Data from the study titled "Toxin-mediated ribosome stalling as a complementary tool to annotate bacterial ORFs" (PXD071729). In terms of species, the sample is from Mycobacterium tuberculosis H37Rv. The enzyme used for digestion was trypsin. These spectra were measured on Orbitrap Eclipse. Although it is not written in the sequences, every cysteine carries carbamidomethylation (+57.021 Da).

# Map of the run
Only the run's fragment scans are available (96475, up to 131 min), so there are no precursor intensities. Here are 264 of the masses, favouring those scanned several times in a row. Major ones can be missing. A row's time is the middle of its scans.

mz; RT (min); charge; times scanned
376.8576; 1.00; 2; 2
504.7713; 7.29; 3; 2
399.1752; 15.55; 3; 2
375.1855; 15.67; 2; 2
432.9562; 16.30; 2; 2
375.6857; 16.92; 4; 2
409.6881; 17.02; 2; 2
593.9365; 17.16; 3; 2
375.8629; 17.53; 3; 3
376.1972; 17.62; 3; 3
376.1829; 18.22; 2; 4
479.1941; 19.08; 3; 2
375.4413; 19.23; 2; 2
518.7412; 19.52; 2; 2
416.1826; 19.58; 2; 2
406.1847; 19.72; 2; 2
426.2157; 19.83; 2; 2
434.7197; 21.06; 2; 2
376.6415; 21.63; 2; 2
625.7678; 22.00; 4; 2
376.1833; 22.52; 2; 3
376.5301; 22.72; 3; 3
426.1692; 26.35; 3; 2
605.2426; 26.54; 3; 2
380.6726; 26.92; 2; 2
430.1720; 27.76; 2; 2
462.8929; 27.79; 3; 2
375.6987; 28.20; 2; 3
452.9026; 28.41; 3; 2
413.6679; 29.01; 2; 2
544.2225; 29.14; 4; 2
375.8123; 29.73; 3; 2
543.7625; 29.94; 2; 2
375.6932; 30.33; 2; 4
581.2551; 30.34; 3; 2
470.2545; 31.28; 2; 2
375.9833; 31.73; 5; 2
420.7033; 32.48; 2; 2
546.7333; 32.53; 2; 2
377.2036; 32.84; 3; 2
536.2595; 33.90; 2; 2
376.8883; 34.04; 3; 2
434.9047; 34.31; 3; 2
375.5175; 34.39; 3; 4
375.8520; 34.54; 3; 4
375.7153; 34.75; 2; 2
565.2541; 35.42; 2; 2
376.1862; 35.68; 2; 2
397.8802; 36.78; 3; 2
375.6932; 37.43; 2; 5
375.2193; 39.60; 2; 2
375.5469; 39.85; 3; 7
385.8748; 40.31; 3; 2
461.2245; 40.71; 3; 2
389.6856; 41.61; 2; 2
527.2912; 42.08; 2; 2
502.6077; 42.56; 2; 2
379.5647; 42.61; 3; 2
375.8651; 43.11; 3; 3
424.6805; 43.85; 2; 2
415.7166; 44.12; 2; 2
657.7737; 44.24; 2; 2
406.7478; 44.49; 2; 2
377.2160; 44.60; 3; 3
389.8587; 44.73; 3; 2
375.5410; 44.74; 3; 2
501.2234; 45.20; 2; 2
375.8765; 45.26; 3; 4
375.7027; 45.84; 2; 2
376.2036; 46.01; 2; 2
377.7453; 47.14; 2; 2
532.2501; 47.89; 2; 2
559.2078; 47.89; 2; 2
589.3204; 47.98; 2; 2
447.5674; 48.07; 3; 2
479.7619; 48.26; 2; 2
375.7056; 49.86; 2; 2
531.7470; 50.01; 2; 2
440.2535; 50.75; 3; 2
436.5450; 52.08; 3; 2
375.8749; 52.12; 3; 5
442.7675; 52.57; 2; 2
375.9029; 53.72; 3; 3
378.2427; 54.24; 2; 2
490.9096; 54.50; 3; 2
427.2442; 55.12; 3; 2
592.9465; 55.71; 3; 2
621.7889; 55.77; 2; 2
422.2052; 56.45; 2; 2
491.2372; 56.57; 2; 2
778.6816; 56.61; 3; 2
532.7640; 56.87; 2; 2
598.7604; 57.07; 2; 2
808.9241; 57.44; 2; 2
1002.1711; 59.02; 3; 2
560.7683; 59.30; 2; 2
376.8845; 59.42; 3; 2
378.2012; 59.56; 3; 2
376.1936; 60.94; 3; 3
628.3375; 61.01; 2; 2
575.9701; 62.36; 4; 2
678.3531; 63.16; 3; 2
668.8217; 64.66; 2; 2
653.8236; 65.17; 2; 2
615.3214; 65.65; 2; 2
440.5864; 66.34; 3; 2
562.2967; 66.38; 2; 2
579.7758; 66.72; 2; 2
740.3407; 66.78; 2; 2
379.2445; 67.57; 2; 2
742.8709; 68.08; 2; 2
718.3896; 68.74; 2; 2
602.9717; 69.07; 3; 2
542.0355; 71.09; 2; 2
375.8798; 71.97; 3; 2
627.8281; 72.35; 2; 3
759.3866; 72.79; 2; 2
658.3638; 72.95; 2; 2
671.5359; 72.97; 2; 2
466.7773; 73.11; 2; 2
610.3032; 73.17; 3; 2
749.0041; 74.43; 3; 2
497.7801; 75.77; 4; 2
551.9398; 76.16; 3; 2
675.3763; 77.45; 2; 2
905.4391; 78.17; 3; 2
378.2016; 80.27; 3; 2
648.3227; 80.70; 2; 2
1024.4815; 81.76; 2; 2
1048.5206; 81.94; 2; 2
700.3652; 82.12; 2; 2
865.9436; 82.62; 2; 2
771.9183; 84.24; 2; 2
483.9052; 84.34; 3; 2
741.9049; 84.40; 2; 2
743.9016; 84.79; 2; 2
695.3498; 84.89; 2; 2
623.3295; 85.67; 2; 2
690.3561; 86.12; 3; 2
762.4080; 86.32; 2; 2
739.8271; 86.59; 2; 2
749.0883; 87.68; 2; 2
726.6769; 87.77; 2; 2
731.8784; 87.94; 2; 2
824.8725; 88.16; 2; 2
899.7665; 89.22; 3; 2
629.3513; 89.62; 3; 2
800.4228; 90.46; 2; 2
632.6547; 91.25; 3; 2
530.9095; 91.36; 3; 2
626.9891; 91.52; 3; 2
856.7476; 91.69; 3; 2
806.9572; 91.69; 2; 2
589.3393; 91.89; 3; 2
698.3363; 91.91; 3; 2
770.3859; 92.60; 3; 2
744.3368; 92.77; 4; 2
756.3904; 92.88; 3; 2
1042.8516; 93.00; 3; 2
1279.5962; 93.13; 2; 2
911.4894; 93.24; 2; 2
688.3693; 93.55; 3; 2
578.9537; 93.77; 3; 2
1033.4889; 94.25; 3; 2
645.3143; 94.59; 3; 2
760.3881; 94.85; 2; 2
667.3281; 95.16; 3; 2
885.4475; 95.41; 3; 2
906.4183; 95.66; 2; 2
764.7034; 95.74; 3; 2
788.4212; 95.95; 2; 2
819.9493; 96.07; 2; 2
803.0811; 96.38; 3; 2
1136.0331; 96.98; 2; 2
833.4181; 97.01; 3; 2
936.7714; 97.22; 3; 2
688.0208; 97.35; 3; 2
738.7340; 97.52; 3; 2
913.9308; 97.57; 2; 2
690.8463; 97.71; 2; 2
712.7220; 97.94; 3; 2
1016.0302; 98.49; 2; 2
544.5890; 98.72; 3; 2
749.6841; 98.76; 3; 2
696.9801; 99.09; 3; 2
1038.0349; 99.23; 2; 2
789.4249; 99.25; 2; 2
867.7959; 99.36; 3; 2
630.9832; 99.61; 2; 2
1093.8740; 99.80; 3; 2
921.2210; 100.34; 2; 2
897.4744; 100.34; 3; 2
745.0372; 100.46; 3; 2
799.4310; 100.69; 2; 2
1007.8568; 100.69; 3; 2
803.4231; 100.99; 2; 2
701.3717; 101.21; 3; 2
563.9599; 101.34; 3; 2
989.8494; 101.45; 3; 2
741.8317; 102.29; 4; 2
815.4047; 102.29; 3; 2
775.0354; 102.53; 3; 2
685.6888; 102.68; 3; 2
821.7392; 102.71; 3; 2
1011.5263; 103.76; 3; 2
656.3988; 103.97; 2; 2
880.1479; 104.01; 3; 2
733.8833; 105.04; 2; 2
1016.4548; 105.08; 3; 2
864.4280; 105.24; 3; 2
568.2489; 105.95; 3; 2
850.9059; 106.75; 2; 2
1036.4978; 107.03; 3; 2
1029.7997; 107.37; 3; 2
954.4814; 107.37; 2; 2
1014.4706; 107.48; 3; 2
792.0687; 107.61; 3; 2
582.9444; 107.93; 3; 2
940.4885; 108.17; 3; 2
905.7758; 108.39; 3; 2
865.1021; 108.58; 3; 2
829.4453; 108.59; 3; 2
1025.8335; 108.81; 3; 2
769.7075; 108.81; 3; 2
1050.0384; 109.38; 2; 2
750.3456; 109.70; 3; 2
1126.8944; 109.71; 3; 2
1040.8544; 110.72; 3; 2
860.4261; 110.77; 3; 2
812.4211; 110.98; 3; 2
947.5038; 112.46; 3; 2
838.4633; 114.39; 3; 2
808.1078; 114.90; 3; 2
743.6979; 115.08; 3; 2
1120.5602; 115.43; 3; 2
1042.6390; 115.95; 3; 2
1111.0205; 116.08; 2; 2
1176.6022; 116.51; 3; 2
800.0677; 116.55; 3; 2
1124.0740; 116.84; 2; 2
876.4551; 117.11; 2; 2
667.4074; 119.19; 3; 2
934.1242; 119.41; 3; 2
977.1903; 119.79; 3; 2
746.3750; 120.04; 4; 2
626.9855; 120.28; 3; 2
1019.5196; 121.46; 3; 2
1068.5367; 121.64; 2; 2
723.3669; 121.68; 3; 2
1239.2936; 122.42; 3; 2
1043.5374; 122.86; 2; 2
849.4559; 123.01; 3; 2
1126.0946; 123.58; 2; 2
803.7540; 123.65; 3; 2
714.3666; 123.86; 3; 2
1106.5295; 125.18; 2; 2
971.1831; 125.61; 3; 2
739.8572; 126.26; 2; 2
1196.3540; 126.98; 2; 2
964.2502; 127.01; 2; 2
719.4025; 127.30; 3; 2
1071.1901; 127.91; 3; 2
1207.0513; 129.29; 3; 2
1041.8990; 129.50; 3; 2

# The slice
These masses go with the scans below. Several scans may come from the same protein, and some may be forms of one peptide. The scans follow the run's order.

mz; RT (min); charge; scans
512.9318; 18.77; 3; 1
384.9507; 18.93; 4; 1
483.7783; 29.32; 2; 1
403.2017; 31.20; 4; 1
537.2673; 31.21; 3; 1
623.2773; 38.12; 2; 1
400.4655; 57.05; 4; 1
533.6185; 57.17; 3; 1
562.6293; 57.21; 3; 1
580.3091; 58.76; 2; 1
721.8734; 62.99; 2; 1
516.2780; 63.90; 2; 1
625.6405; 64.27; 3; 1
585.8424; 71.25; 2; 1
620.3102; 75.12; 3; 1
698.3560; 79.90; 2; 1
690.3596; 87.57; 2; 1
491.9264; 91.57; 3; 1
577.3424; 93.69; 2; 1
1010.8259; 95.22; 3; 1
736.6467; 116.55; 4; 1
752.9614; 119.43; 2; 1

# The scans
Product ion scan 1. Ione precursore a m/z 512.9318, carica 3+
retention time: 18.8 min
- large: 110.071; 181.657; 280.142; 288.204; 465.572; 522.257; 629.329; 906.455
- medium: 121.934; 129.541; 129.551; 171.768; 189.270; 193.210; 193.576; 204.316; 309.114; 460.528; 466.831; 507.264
Annotation:
* 110.071 = immonium H
* 280.142 = b3
* 288.204 = y2
* 465.572 = y12^3
* 522.257 = y9^2
* 629.329 = y11^2
* 906.455 = y8
Likeliest peptide: AAHTIHGGHTHELR (90%)

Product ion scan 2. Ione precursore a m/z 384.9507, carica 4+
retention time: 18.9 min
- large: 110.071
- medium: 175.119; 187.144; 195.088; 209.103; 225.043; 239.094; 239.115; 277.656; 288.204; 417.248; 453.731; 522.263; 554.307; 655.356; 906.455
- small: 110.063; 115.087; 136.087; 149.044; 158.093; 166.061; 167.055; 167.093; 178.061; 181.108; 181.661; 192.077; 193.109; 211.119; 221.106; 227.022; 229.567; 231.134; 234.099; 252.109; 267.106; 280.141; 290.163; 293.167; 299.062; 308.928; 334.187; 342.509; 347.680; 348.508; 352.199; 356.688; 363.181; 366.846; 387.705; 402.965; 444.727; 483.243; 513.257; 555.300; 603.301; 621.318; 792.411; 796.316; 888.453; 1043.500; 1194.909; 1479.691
Same neutral mass as scan 1, in a different charge state and at about the same time. Recurring here: that scan's b3, y2, y8 and y9^2.
Annotation:
* 110.071 = immonium H
* 115.087 = a2
* 158.093 = y1-17
* 167.093 = int(HG-28)
* 175.119 = y1
* 181.108 = int(AH-28)
* 195.088 = int(HG)
* 209.103 = int(AH)
* 211.119 = b6^3
* 221.106 = int(HT-18)
* 239.115 = int(HT)
* 252.109 = int(HGG)
* 277.656 = y4^2
* 280.141 = b3
* 288.204 = y2
* 334.187 = int(HTI-18)
* 348.508 = y9^3
* 352.199 = int(HTI)
* 363.181 = b4-18
* 387.705 = y6-18^2
* 417.248 = y3
* 444.727 = y8-18^2
* 453.731 = y8^2
* 483.243 = b10-18^2
* 513.257 = y9-18^2
* 522.263 = y9^2
* 554.307 = y4
* 655.356 = y5
* 792.411 = y6
* 888.453 = y8-18
* 906.455 = y8
* 1043.500 = y9
Likeliest peptide: AAHTIHGGHTHELR (95%)

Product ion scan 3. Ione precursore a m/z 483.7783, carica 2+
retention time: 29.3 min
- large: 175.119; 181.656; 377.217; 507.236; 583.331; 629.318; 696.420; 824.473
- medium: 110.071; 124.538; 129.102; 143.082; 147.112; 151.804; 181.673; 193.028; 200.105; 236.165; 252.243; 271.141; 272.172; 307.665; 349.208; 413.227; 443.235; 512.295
Annotation:
* 110.071 = immonium H
* 143.082 = b2
* 175.119 = y1
* 200.105 = b3
* 271.141 = b4
* 413.227 = y3
* 512.295 = y4
* 583.331 = y5
* 696.420 = y6
* 824.473 = y8
Likeliest peptide: AAGAIAVHTR (99%)

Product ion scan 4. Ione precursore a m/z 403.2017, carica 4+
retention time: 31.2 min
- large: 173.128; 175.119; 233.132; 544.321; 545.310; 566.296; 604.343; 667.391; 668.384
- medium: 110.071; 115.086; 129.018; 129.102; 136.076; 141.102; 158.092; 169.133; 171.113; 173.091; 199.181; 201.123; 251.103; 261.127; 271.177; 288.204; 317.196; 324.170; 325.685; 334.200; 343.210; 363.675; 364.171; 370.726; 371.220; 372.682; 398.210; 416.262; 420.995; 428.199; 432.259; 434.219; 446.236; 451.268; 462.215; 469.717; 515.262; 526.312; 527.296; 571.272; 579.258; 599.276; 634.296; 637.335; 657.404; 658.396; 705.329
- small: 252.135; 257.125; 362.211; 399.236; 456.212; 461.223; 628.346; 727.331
Annotation:
* 110.071 = immonium H
* 136.076 = immonium Y
* 158.092 = y1-17
* 175.119 = y1
* 271.177 = y2-17
* 288.204 = y2
* 324.170 = b4-18
* 363.675 = b7-18^2
* 364.171 = b7-17^2
* 372.682 = b7^2
* 428.199 = b8-17^2
* 451.268 = y3
* 461.223 = b5-18
* 462.215 = b5-17
* 566.296 = y4
* 599.276 = b6-17
* 637.335 = y5
* 727.331 = b7-17
Likeliest peptide: QAAAHHQQTADYLR (90%)

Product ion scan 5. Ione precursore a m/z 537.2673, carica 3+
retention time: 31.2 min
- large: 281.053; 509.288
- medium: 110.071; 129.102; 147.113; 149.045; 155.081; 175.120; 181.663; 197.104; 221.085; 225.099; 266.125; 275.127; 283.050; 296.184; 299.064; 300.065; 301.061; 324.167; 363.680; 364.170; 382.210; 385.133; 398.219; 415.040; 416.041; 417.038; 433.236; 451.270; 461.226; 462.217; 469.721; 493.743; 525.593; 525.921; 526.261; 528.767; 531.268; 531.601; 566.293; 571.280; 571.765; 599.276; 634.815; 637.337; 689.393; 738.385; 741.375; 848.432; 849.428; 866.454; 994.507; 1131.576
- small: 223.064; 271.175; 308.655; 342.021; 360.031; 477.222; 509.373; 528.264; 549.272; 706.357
The same neutral mass as scan 4, in a different charge state and at about the same time. Shared peaks include that scan's y1, y3, y4 and y5.
Annotation:
* 110.071 = immonium H
* 175.120 = y1
* 271.175 = y2-17
* 308.655 = b6^2
* 324.167 = b4-18
* 363.680 = b7-18^2
* 364.170 = b7-17^2
* 451.270 = y3
* 461.226 = b5-18
* 462.217 = b5-17
* 531.268 = precursor-18^3
* 531.601 = precursor-17^3
* 549.272 = y4-17
* 566.293 = y4
* 571.765 = b11-17^2
* 599.276 = b6-17
* 634.815 = y10^2
* 637.337 = y5
* 738.385 = y6
* 741.375 = y13^2
* 848.432 = y7-18
* 849.428 = y7-17
* 866.454 = y7
* 994.507 = y8
* 1131.576 = y9
Likeliest peptide: QAAAHHQQTADYLR (99%)

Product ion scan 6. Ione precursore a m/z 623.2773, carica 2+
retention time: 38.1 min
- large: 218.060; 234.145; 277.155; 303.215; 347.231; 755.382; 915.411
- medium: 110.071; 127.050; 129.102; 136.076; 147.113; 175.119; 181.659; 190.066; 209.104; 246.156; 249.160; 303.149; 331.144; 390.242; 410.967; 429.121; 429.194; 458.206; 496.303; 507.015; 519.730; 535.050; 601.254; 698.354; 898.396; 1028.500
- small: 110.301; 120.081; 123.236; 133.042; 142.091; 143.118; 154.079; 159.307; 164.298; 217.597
Annotation:
* 110.071 = immonium H
* 133.042 = a1
* 175.119 = y1
* 190.066 = a2
* 209.104 = int(HA)
* 218.060 = b2
* 246.156 = y2
* 303.149 = a3
* 331.144 = b3
* 458.206 = y8^2
* 496.303 = y4
* 698.354 = y6
* 755.382 = y7
* 898.396 = y8-17
* 915.411 = y8
* 1028.500 = y9
Likeliest peptide: CGICGSDLHAR (99%)

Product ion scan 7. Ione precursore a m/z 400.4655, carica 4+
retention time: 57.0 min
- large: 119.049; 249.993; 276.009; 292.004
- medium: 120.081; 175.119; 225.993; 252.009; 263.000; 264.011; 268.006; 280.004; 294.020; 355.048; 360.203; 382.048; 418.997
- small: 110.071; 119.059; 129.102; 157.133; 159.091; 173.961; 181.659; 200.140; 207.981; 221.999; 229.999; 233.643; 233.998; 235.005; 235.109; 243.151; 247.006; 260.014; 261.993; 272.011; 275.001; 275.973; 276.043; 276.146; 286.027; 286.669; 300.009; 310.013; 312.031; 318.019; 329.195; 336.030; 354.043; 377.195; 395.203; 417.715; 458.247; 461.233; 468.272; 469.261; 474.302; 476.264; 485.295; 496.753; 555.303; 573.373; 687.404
Annotation:
* 110.071 = immonium H
* 120.081 = immonium F
* 129.102 = a2
* 175.119 = y1
* 243.151 = y4^2
* 276.146 = b3-18
* 286.669 = y5^2
* 360.203 = y6^2
* 377.195 = b4-18
* 395.203 = b4
* 417.715 = y7^2
* 461.233 = y8^2
* 468.272 = y4-17
* 476.264 = b5-18
* 485.295 = y4
* 496.753 = y9^2
* 555.303 = y5-17
Likeliest peptide: GVHTVIASDFSPGRR (90%)

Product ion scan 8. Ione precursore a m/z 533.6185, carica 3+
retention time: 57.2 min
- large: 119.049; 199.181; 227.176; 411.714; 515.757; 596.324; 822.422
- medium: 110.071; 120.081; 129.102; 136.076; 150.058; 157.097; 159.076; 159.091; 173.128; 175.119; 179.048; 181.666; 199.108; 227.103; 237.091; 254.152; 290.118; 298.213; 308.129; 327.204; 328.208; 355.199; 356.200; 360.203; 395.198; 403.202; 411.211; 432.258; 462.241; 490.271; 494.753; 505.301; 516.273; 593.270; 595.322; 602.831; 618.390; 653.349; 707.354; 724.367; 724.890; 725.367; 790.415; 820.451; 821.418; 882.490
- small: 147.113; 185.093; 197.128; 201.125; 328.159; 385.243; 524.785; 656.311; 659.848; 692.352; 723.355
The same neutral mass as scan 7, in a different charge state and at about the same time. Recurring here: that scan's b4, y1 and y6^2.
Annotation:
* 110.071 = immonium H
* 120.081 = immonium F
* 129.102 = a2
* 157.097 = b2
* 175.119 = y1
* 360.203 = y6^2
* 395.198 = b4
* 602.831 = y11^2
* 653.349 = y12^2
Likeliest peptide: GVHTVIASDFSPGRR (90%)

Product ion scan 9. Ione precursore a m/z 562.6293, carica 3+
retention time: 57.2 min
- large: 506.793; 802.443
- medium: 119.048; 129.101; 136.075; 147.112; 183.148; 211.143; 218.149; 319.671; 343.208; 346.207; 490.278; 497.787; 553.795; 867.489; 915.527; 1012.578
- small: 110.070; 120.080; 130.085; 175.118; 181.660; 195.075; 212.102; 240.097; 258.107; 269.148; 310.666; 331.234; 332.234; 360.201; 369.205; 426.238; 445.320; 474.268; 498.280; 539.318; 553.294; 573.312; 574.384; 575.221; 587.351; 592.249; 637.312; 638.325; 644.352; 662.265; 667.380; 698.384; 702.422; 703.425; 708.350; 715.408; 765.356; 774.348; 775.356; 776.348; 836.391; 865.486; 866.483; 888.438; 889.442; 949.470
Annotation:
* 110.070 = immonium H
* 120.080 = immonium F
* 175.118 = y1
* 269.148 = b5^2
* 310.666 = b6-18^2
* 319.671 = b6^2
* 360.201 = b7-18^2
* 369.205 = b7^2
* 553.294 = b11-18^2
* 765.356 = y7
* 836.391 = y8
* 949.470 = y9
Likeliest peptide: SRGVHTVIASDFSPGR (90%)
Probably mixed in: IPLSQLQAQK (2+), giving y1 147.112, b2 211.143, y3 346.207, y4 474.268, b5 539.318, y5 587.351, y6 715.408, y7 802.443, y8 915.527, y9 1012.578

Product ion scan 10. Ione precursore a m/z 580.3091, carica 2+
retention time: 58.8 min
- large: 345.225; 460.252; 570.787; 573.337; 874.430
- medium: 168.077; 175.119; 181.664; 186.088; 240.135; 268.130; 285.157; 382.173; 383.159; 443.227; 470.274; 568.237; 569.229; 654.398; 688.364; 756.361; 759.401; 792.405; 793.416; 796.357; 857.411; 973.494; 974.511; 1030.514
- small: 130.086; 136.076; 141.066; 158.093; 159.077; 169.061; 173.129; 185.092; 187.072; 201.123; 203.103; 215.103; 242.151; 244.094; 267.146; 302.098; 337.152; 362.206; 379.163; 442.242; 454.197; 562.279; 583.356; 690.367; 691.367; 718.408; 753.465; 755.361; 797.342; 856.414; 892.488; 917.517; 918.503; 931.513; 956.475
Annotation:
* 136.076 = immonium Y
* 158.093 = y1-17
* 175.119 = y1
* 244.094 = b3
* 470.274 = y4
* 583.356 = y5
* 654.398 = y6
* 753.465 = y7
Likeliest peptide: AGDYVAIPPTR (90%)

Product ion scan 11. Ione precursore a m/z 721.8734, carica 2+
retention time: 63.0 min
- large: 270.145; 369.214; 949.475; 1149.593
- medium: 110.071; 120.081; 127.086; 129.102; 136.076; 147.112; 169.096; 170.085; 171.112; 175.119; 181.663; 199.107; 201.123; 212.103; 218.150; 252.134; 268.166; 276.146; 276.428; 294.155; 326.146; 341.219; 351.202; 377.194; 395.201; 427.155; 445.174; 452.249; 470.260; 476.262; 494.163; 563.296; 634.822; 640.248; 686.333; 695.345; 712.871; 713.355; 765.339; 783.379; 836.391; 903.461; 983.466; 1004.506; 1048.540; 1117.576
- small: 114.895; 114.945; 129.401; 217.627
Against scan 9, the neutral mass is about 243.13 Da lighter. The peaks in common include scan 9's y1, y7, y8 and y9.
Annotation:
* 110.071 = immonium H
* 120.081 = immonium F
* 129.102 = a2
* 175.119 = y1
* 276.146 = b3-18
* 294.155 = b3
* 377.194 = b4-18
* 395.201 = b4
* 476.262 = b5-18
* 563.296 = y5
* 634.822 = b13^2
* 712.871 = precursor-18^2
* 713.355 = precursor-17^2
* 765.339 = y7
* 836.391 = y8
* 949.475 = y9
* 1048.540 = y10
* 1149.593 = y11
Likeliest peptide: GVHTVIASDFSPGR (99%)

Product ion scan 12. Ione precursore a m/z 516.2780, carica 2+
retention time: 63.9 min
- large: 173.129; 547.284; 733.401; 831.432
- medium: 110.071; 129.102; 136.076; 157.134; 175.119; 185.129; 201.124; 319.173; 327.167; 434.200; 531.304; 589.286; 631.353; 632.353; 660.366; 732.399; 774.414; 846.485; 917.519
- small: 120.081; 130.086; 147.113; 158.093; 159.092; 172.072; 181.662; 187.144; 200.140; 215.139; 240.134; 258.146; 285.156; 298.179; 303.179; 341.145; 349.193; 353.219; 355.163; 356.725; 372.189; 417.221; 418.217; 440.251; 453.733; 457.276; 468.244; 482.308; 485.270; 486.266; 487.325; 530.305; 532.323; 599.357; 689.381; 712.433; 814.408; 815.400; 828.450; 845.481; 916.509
Annotation:
* 158.093 = y1-17
* 172.072 = int(GN)
* 173.129 = a2
* 175.119 = y1
* 201.124 = b2
* 240.134 = b3-18
* 258.146 = b3
* 285.156 = int(LGN)
* 319.173 = y3
* 355.163 = b4-17
* 372.189 = b4
* 434.200 = y4
* 457.276 = a5
* 468.244 = b5-17
* 485.270 = b5
* 547.284 = y5
* 660.366 = y6
* 774.414 = y7
* 814.408 = y8-17
* 831.432 = y8
Likeliest peptide: SLGNIIDGSR (99%)
Probably mixed in: IALTTLNAGR (2+), giving b2 185.129, y3 303.179, y4 417.221, y5 530.305, y6 631.353, y7 732.399, y8 845.481

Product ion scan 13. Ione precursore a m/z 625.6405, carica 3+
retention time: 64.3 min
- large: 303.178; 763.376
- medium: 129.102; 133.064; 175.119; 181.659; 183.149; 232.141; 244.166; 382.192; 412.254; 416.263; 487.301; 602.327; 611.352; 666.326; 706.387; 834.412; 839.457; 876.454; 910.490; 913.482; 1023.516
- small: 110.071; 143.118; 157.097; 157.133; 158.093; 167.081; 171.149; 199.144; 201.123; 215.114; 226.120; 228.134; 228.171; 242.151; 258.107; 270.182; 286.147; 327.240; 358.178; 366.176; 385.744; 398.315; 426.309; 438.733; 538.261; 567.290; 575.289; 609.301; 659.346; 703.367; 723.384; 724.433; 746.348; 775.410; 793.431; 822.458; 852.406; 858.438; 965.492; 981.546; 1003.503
Annotation:
* 110.071 = immonium H
* 158.093 = y1-17
* 175.119 = y1
* 201.123 = a2
* 226.120 = int(APG)
* 228.134 = int(GIG)
* 286.147 = y2-18
* 358.178 = y3-17
* 366.176 = b3
* 382.192 = y7^2
* 438.733 = b9-18^2
* 538.261 = y4
* 575.289 = b6-18
* 609.301 = y5
* 666.326 = y6
* 706.387 = b7
* 746.348 = y7-17
* 763.376 = y7
* 775.410 = b8-18
* 793.431 = b8
* 834.412 = y8
* 876.454 = b9-18
Likeliest peptide: EVHGIGLSTM(ox)APGAYAER (99%)

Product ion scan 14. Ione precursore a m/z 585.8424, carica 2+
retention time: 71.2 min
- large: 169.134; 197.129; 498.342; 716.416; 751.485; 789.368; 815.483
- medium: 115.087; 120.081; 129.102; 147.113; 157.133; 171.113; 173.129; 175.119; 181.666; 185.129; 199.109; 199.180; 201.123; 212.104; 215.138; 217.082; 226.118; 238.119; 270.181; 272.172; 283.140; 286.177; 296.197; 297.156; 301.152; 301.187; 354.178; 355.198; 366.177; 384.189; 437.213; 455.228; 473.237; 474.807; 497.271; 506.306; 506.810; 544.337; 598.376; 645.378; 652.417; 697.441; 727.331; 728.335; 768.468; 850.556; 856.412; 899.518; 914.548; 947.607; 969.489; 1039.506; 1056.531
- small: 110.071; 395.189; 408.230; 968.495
Annotation:
* 175.119 = y1
* 238.119 = b3-18
* 270.181 = int(VVA)
* 296.197 = int(PVV)
* 355.198 = b4
* 498.342 = y4
* 506.306 = y9^2
* 506.810 = y9^2 M+1
* 645.378 = y5
* 652.417 = y6-64
* 716.416 = y6
* 751.485 = y7-64
* 815.483 = y7
* 850.556 = y8-64
* 914.548 = y8
* 947.607 = y9-64
Likeliest peptide: GTPVVAM(ox)PLLR selected as M+1 (99%)

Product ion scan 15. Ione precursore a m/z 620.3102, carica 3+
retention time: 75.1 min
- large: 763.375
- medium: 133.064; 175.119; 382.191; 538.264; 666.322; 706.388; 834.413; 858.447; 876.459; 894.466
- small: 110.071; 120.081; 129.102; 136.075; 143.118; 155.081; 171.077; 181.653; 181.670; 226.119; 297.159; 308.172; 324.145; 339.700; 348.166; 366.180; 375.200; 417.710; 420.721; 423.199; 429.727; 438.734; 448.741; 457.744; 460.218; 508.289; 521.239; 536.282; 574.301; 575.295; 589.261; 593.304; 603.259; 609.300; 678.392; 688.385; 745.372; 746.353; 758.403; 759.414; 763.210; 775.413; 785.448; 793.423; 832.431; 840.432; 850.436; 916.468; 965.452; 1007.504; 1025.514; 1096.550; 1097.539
Against scan 13, this peptide measures about 15.99 Da lighter. Shared peaks include that scan's b8, y1, y4, y5, y6, y7, y7^2 and y8.
Annotation:
* 110.071 = immonium H
* 136.075 = immonium Y
* 155.081 = int(PG)
* 175.119 = y1
* 226.119 = int(APG)
* 297.159 = b6^2
* 308.172 = int(HGI)
* 348.166 = b3-18
* 366.180 = b3
* 375.200 = y3
* 382.191 = y7^2
* 417.710 = y8^2
* 423.199 = b4
* 438.734 = b9-18^2
* 460.218 = int(PGAYA)
* 508.289 = a5
* 521.239 = y4-17
* 536.282 = b5
* 538.264 = y4
* 575.295 = b6-18
* 589.261 = int(PGAYAE)
* 593.304 = b6
* 609.300 = y5
* 666.322 = y6
* 678.392 = a7
* 688.385 = b7-18
* 706.388 = b7
* 745.372 = y7-18
* 746.353 = y7-17
* 763.375 = y7
* 775.413 = b8-18
* 793.423 = b8
* 834.413 = y8
* 876.459 = b9-18
* 894.466 = b9
* 965.452 = y9
* 1007.504 = b10-18
* 1025.514 = b10
* 1096.550 = b11
Likeliest peptide: EVHGIGLSTMAPGAYAER (99%)

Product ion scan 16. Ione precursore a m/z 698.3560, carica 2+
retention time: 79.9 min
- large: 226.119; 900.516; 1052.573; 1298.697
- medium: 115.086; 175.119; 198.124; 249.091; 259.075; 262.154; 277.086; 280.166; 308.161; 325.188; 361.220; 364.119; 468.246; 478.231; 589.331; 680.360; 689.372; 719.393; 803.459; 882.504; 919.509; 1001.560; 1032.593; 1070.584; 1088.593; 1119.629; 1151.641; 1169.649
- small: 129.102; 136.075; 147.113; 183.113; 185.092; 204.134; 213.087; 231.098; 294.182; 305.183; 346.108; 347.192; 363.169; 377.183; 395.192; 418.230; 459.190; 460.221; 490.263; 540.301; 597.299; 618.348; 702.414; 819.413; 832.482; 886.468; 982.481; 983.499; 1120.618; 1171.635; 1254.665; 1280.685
Annotation:
* 129.102 = y1-18
* 147.113 = y1
* 213.087 = b2-64
* 249.091 = a2
* 259.075 = b2-18
* 277.086 = b2
* 346.108 = b3-18
* 347.192 = y3
* 364.119 = b3
* 418.230 = y4
* 459.190 = b4-18
* 618.348 = y6
* 719.393 = y7
* 832.482 = y8
* 919.509 = y9
* 1032.593 = y10
* 1119.629 = y11
Likeliest peptide: M(ox)ESISLTSLAAEK (99%)

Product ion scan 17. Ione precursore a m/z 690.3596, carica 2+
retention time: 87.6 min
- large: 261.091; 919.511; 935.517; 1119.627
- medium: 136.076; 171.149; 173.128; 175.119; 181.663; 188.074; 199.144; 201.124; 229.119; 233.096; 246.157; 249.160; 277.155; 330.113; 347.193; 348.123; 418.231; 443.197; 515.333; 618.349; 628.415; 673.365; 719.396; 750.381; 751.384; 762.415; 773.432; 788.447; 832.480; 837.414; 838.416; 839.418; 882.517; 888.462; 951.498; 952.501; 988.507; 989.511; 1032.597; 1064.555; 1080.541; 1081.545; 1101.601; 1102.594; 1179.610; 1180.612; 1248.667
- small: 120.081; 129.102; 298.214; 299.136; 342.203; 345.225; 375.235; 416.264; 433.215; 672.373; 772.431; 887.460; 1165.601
Compared with scan 16, this peptide measures about 15.99 Da lighter. The peaks in common include scan 16's y3, y4, y6, y7, y8, y9, y10 and y11. Shifted by that mass: scan 16's b2 to 261.091, b3 to 348.123.
Annotation:
* 129.102 = y1-18
* 233.096 = a2
* 261.091 = b2
* 330.113 = b3-18
* 347.193 = y3
* 348.123 = b3
* 418.231 = y4
* 443.197 = b4-18
* 618.349 = y6
* 719.396 = y7
* 832.480 = y8
* 919.511 = y9
* 1032.597 = y10
* 1102.594 = y11-17
* 1119.627 = y11
* 1248.667 = y12
Likeliest peptide: MESISLTSLAAEK (99%)
Probably mixed in: SGATEFCIVAAVR (2+), giving y1 175.119, y3 345.225, y4 416.264, y5 515.333, y6 628.415, y7 788.447, y8 935.517, y9 1064.555, y10 1165.601

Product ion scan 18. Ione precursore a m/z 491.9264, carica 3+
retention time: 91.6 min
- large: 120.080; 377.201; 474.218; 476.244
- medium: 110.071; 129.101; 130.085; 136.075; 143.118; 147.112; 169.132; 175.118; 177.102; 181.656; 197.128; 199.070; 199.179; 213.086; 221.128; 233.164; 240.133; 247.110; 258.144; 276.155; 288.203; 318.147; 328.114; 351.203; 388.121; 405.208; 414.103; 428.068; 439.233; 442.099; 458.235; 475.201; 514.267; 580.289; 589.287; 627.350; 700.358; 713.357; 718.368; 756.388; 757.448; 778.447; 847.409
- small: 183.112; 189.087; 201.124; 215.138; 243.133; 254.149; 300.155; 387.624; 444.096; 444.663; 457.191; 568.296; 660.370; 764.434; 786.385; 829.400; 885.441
Annotation:
* 175.118 = y1
* 183.112 = b2-64
* 247.110 = b2
* 254.149 = b3-64
* 318.147 = b3
* 351.203 = b4-64
* 405.208 = y3
* 458.235 = y4-18
* 476.244 = y4
* 514.267 = b5
* 568.296 = int(PVLEE)
* 627.350 = b6
* 700.358 = y6-18
* 718.368 = y6
* 756.388 = b7
* 829.400 = y7-18
* 847.409 = y7
* 885.441 = b8
Likeliest peptide: M(ox)VAPVLEEIATER (99%)

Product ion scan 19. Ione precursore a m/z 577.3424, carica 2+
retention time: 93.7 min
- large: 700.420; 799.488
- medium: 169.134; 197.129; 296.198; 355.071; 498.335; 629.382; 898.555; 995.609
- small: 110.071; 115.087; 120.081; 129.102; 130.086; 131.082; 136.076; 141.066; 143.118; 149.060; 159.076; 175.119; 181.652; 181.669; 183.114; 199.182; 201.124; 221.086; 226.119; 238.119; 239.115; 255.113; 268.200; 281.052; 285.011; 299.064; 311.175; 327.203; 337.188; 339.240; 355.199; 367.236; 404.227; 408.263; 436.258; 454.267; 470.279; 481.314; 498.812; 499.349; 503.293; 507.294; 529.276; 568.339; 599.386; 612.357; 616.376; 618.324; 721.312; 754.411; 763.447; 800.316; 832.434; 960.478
Annotation:
* 131.082 = a2
* 141.066 = b2-18
* 159.076 = b2
* 169.134 = int(PV-28)
* 175.119 = y1
* 197.129 = int(PV)
* 238.119 = b3-18
* 296.198 = int(PVV)
* 327.203 = a4
* 337.188 = b4-18
* 355.199 = b4
* 367.236 = int(PVVA)
* 436.258 = b5-18
* 454.267 = b5
* 481.314 = y4-17
* 507.294 = b6-18
* 568.339 = precursor-18^2
* 612.357 = y5-17
* 629.382 = y5
* 700.420 = y6
* 799.488 = y7
* 898.555 = y8
* 995.609 = y9
Likeliest peptide: GTPVVAMPLLR (99%)
Probably mixed in: VTGSAEDFCFLVTQR (3+), giving b2 201.124, y3 404.227, y4 503.293, y5 616.376, y6 763.447

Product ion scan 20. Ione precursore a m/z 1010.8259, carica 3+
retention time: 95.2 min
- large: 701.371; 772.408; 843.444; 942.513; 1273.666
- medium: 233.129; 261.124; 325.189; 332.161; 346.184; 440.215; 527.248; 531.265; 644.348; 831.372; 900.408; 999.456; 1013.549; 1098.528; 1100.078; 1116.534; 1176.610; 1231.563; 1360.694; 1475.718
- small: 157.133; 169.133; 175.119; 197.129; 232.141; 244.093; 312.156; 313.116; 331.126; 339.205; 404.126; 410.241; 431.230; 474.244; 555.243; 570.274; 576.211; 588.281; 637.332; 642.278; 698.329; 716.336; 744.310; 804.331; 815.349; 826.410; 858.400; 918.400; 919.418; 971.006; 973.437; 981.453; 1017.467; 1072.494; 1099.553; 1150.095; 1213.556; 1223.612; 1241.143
Annotation:
* 157.133 = a2
* 169.133 = int(PV-28)
* 175.119 = y1
* 197.129 = int(PV)
* 233.129 = int(PY-28)
* 244.093 = int(QD)
* 261.124 = int(PY)
* 312.156 = int(VDP)
* 313.116 = int(QDS-18)
* 325.189 = int(PVQ)
* 331.126 = int(QDS)
* 332.161 = int(PYA)
* 339.205 = b4-18
* 346.184 = y3
* 404.126 = int(CGAD)
* 410.241 = b5-18
* 431.230 = int(PYAV)
* 440.215 = int(DPVQ)
* 474.244 = y4
* 527.248 = int(PVQDS)
* 531.265 = y5
* 570.274 = b6-18
* 588.281 = b6
* 637.332 = y13^2
* 644.348 = y6
* 698.329 = b8-18
* 701.371 = y7
* 716.336 = b8
* 772.408 = y8
* 826.410 = y9-17
* 831.372 = b9
* 843.444 = y9
* 918.400 = b10
* 942.513 = y10
* 999.456 = b11-18
* 1013.549 = y11
* 1017.467 = b11
* 1098.528 = b12-18
* 1116.534 = b12
* 1176.610 = y12
* 1213.556 = b13-18
* 1231.563 = b13
* 1273.666 = y13
* 1360.694 = y14
* 1475.718 = y15
Likeliest peptide: ALATACGADSVVDPVQDSPYAVAAGLGQGNR (99%)

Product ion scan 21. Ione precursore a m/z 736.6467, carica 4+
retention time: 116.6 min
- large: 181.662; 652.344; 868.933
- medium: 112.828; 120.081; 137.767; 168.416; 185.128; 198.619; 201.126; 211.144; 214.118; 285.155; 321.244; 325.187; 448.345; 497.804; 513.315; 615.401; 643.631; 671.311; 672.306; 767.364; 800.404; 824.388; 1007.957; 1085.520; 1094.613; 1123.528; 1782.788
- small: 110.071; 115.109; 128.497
Annotation:
* 110.071 = immonium H
* 120.081 = immonium F
* 185.128 = int(AL)
* 201.126 = y2-17
* 211.144 = int(PL)
* 214.118 = b2
* 285.155 = b3
* 325.187 = int(GLPG)
* 652.344 = y6
* 767.364 = y7
* 824.388 = y8
* 868.933 = y18^2
* 1094.613 = b12
* 1123.528 = y11
Likeliest peptide: VNAAPLITGTVGLPGVAAAFDALGDPEAHAK (90%)

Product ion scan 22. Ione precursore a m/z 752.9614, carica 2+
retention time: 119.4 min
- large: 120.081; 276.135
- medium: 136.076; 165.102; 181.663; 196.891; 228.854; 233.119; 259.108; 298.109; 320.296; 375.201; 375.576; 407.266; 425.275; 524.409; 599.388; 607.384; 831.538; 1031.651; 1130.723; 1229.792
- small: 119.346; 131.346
Annotation:
* 120.081 = immonium F
* 259.108 = b2-17
* 276.135 = b2
* 375.201 = b3
* 407.266 = y3
* 425.275 = int(IPTL)
* 831.538 = y7
* 1031.651 = y9
* 1130.723 = y10
* 1229.792 = y11
Likeliest peptide: FQVVSIPTLILFK (90%)

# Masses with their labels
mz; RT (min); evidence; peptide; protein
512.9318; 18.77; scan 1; AAHTIHGGHTHELR; Conserved protein (O06194)
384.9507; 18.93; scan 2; AAHTIHGGHTHELR; Conserved protein (O06194)
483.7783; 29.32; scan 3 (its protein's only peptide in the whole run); AAGAIAVHTR; Rv2073c (or a close relative) (rests on one peptide)
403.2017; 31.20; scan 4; QAAAHHQQTADYLR; Rv0027
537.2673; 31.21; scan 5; QAAAHHQQTADYLR; Rv0027
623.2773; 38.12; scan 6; CGICGSDLHAR; Possible dehydrogenase (O69693)
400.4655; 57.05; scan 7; GVHTVIASDFSPGRR; Possible dehydrogenase (O69693)
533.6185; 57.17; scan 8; GVHTVIASDFSPGRR; Possible dehydrogenase (O69693)
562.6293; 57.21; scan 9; SRGVHTVIASDFSPGR; Possible dehydrogenase (O69693)
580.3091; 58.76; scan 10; AGDYVAIPPTR; Conserved protein (O06194)
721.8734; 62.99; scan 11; GVHTVIASDFSPGR; Possible dehydrogenase (O69693)
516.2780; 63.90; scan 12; SLGNIIDGSR; Rv0027
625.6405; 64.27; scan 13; EVHGIGLSTM(ox)APGAYAER; Possible dehydrogenase (O69693)
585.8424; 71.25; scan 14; GTPVVAM(ox)PLLR selected as M+1; Possible dehydrogenase (O69693)
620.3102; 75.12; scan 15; EVHGIGLSTMAPGAYAER; Possible dehydrogenase (O69693)
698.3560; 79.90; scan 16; M(ox)ESISLTSLAAEK; Conserved protein (O06194)
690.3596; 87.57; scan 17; MESISLTSLAAEK; Conserved protein (O06194)
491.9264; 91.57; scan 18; M(ox)VAPVLEEIATER; trxA
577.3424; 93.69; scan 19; GTPVVAMPLLR; Possible dehydrogenase (O69693)
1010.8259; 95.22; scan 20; ALATACGADSVVDPVQDSPYAVAAGLGQGNR; Possible dehydrogenase (O69693)
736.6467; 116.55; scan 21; VNAAPLITGTVGLPGVAAAFDALGDPEAHAK; Possible dehydrogenase (O69693)
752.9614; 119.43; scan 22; FQVVSIPTLILFK; trxA

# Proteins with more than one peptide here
- Scans 1, 2, 10, 16 and 17: 3 peptides of Conserved protein (Rv2619c, O06194). These scans cover residues 1-13, 25-38 and 81-91 of its 117 residues.
- Scans 4, 5 and 12: 2 peptides of Uncharacterized protein Rv0027 (Rv0027, P9WM99). These scans cover residues 14-27 and 96-105 of its 105 residues.
- Scans 6, 7, 8, 9, 11, 13, 14, 15, 19, 20 and 21: 8 peptides of Possible dehydrogenase (Rv3726, O69693). These scans cover residues 33-43, 92-102, 107-124, 186-233 and 349-379 of its 397 residues.
- Scans 18 and 22: 2 peptides of Thioredoxin (trxA, P9WG67). These scans cover residues 42-54 and 75-87 of its 116 residues.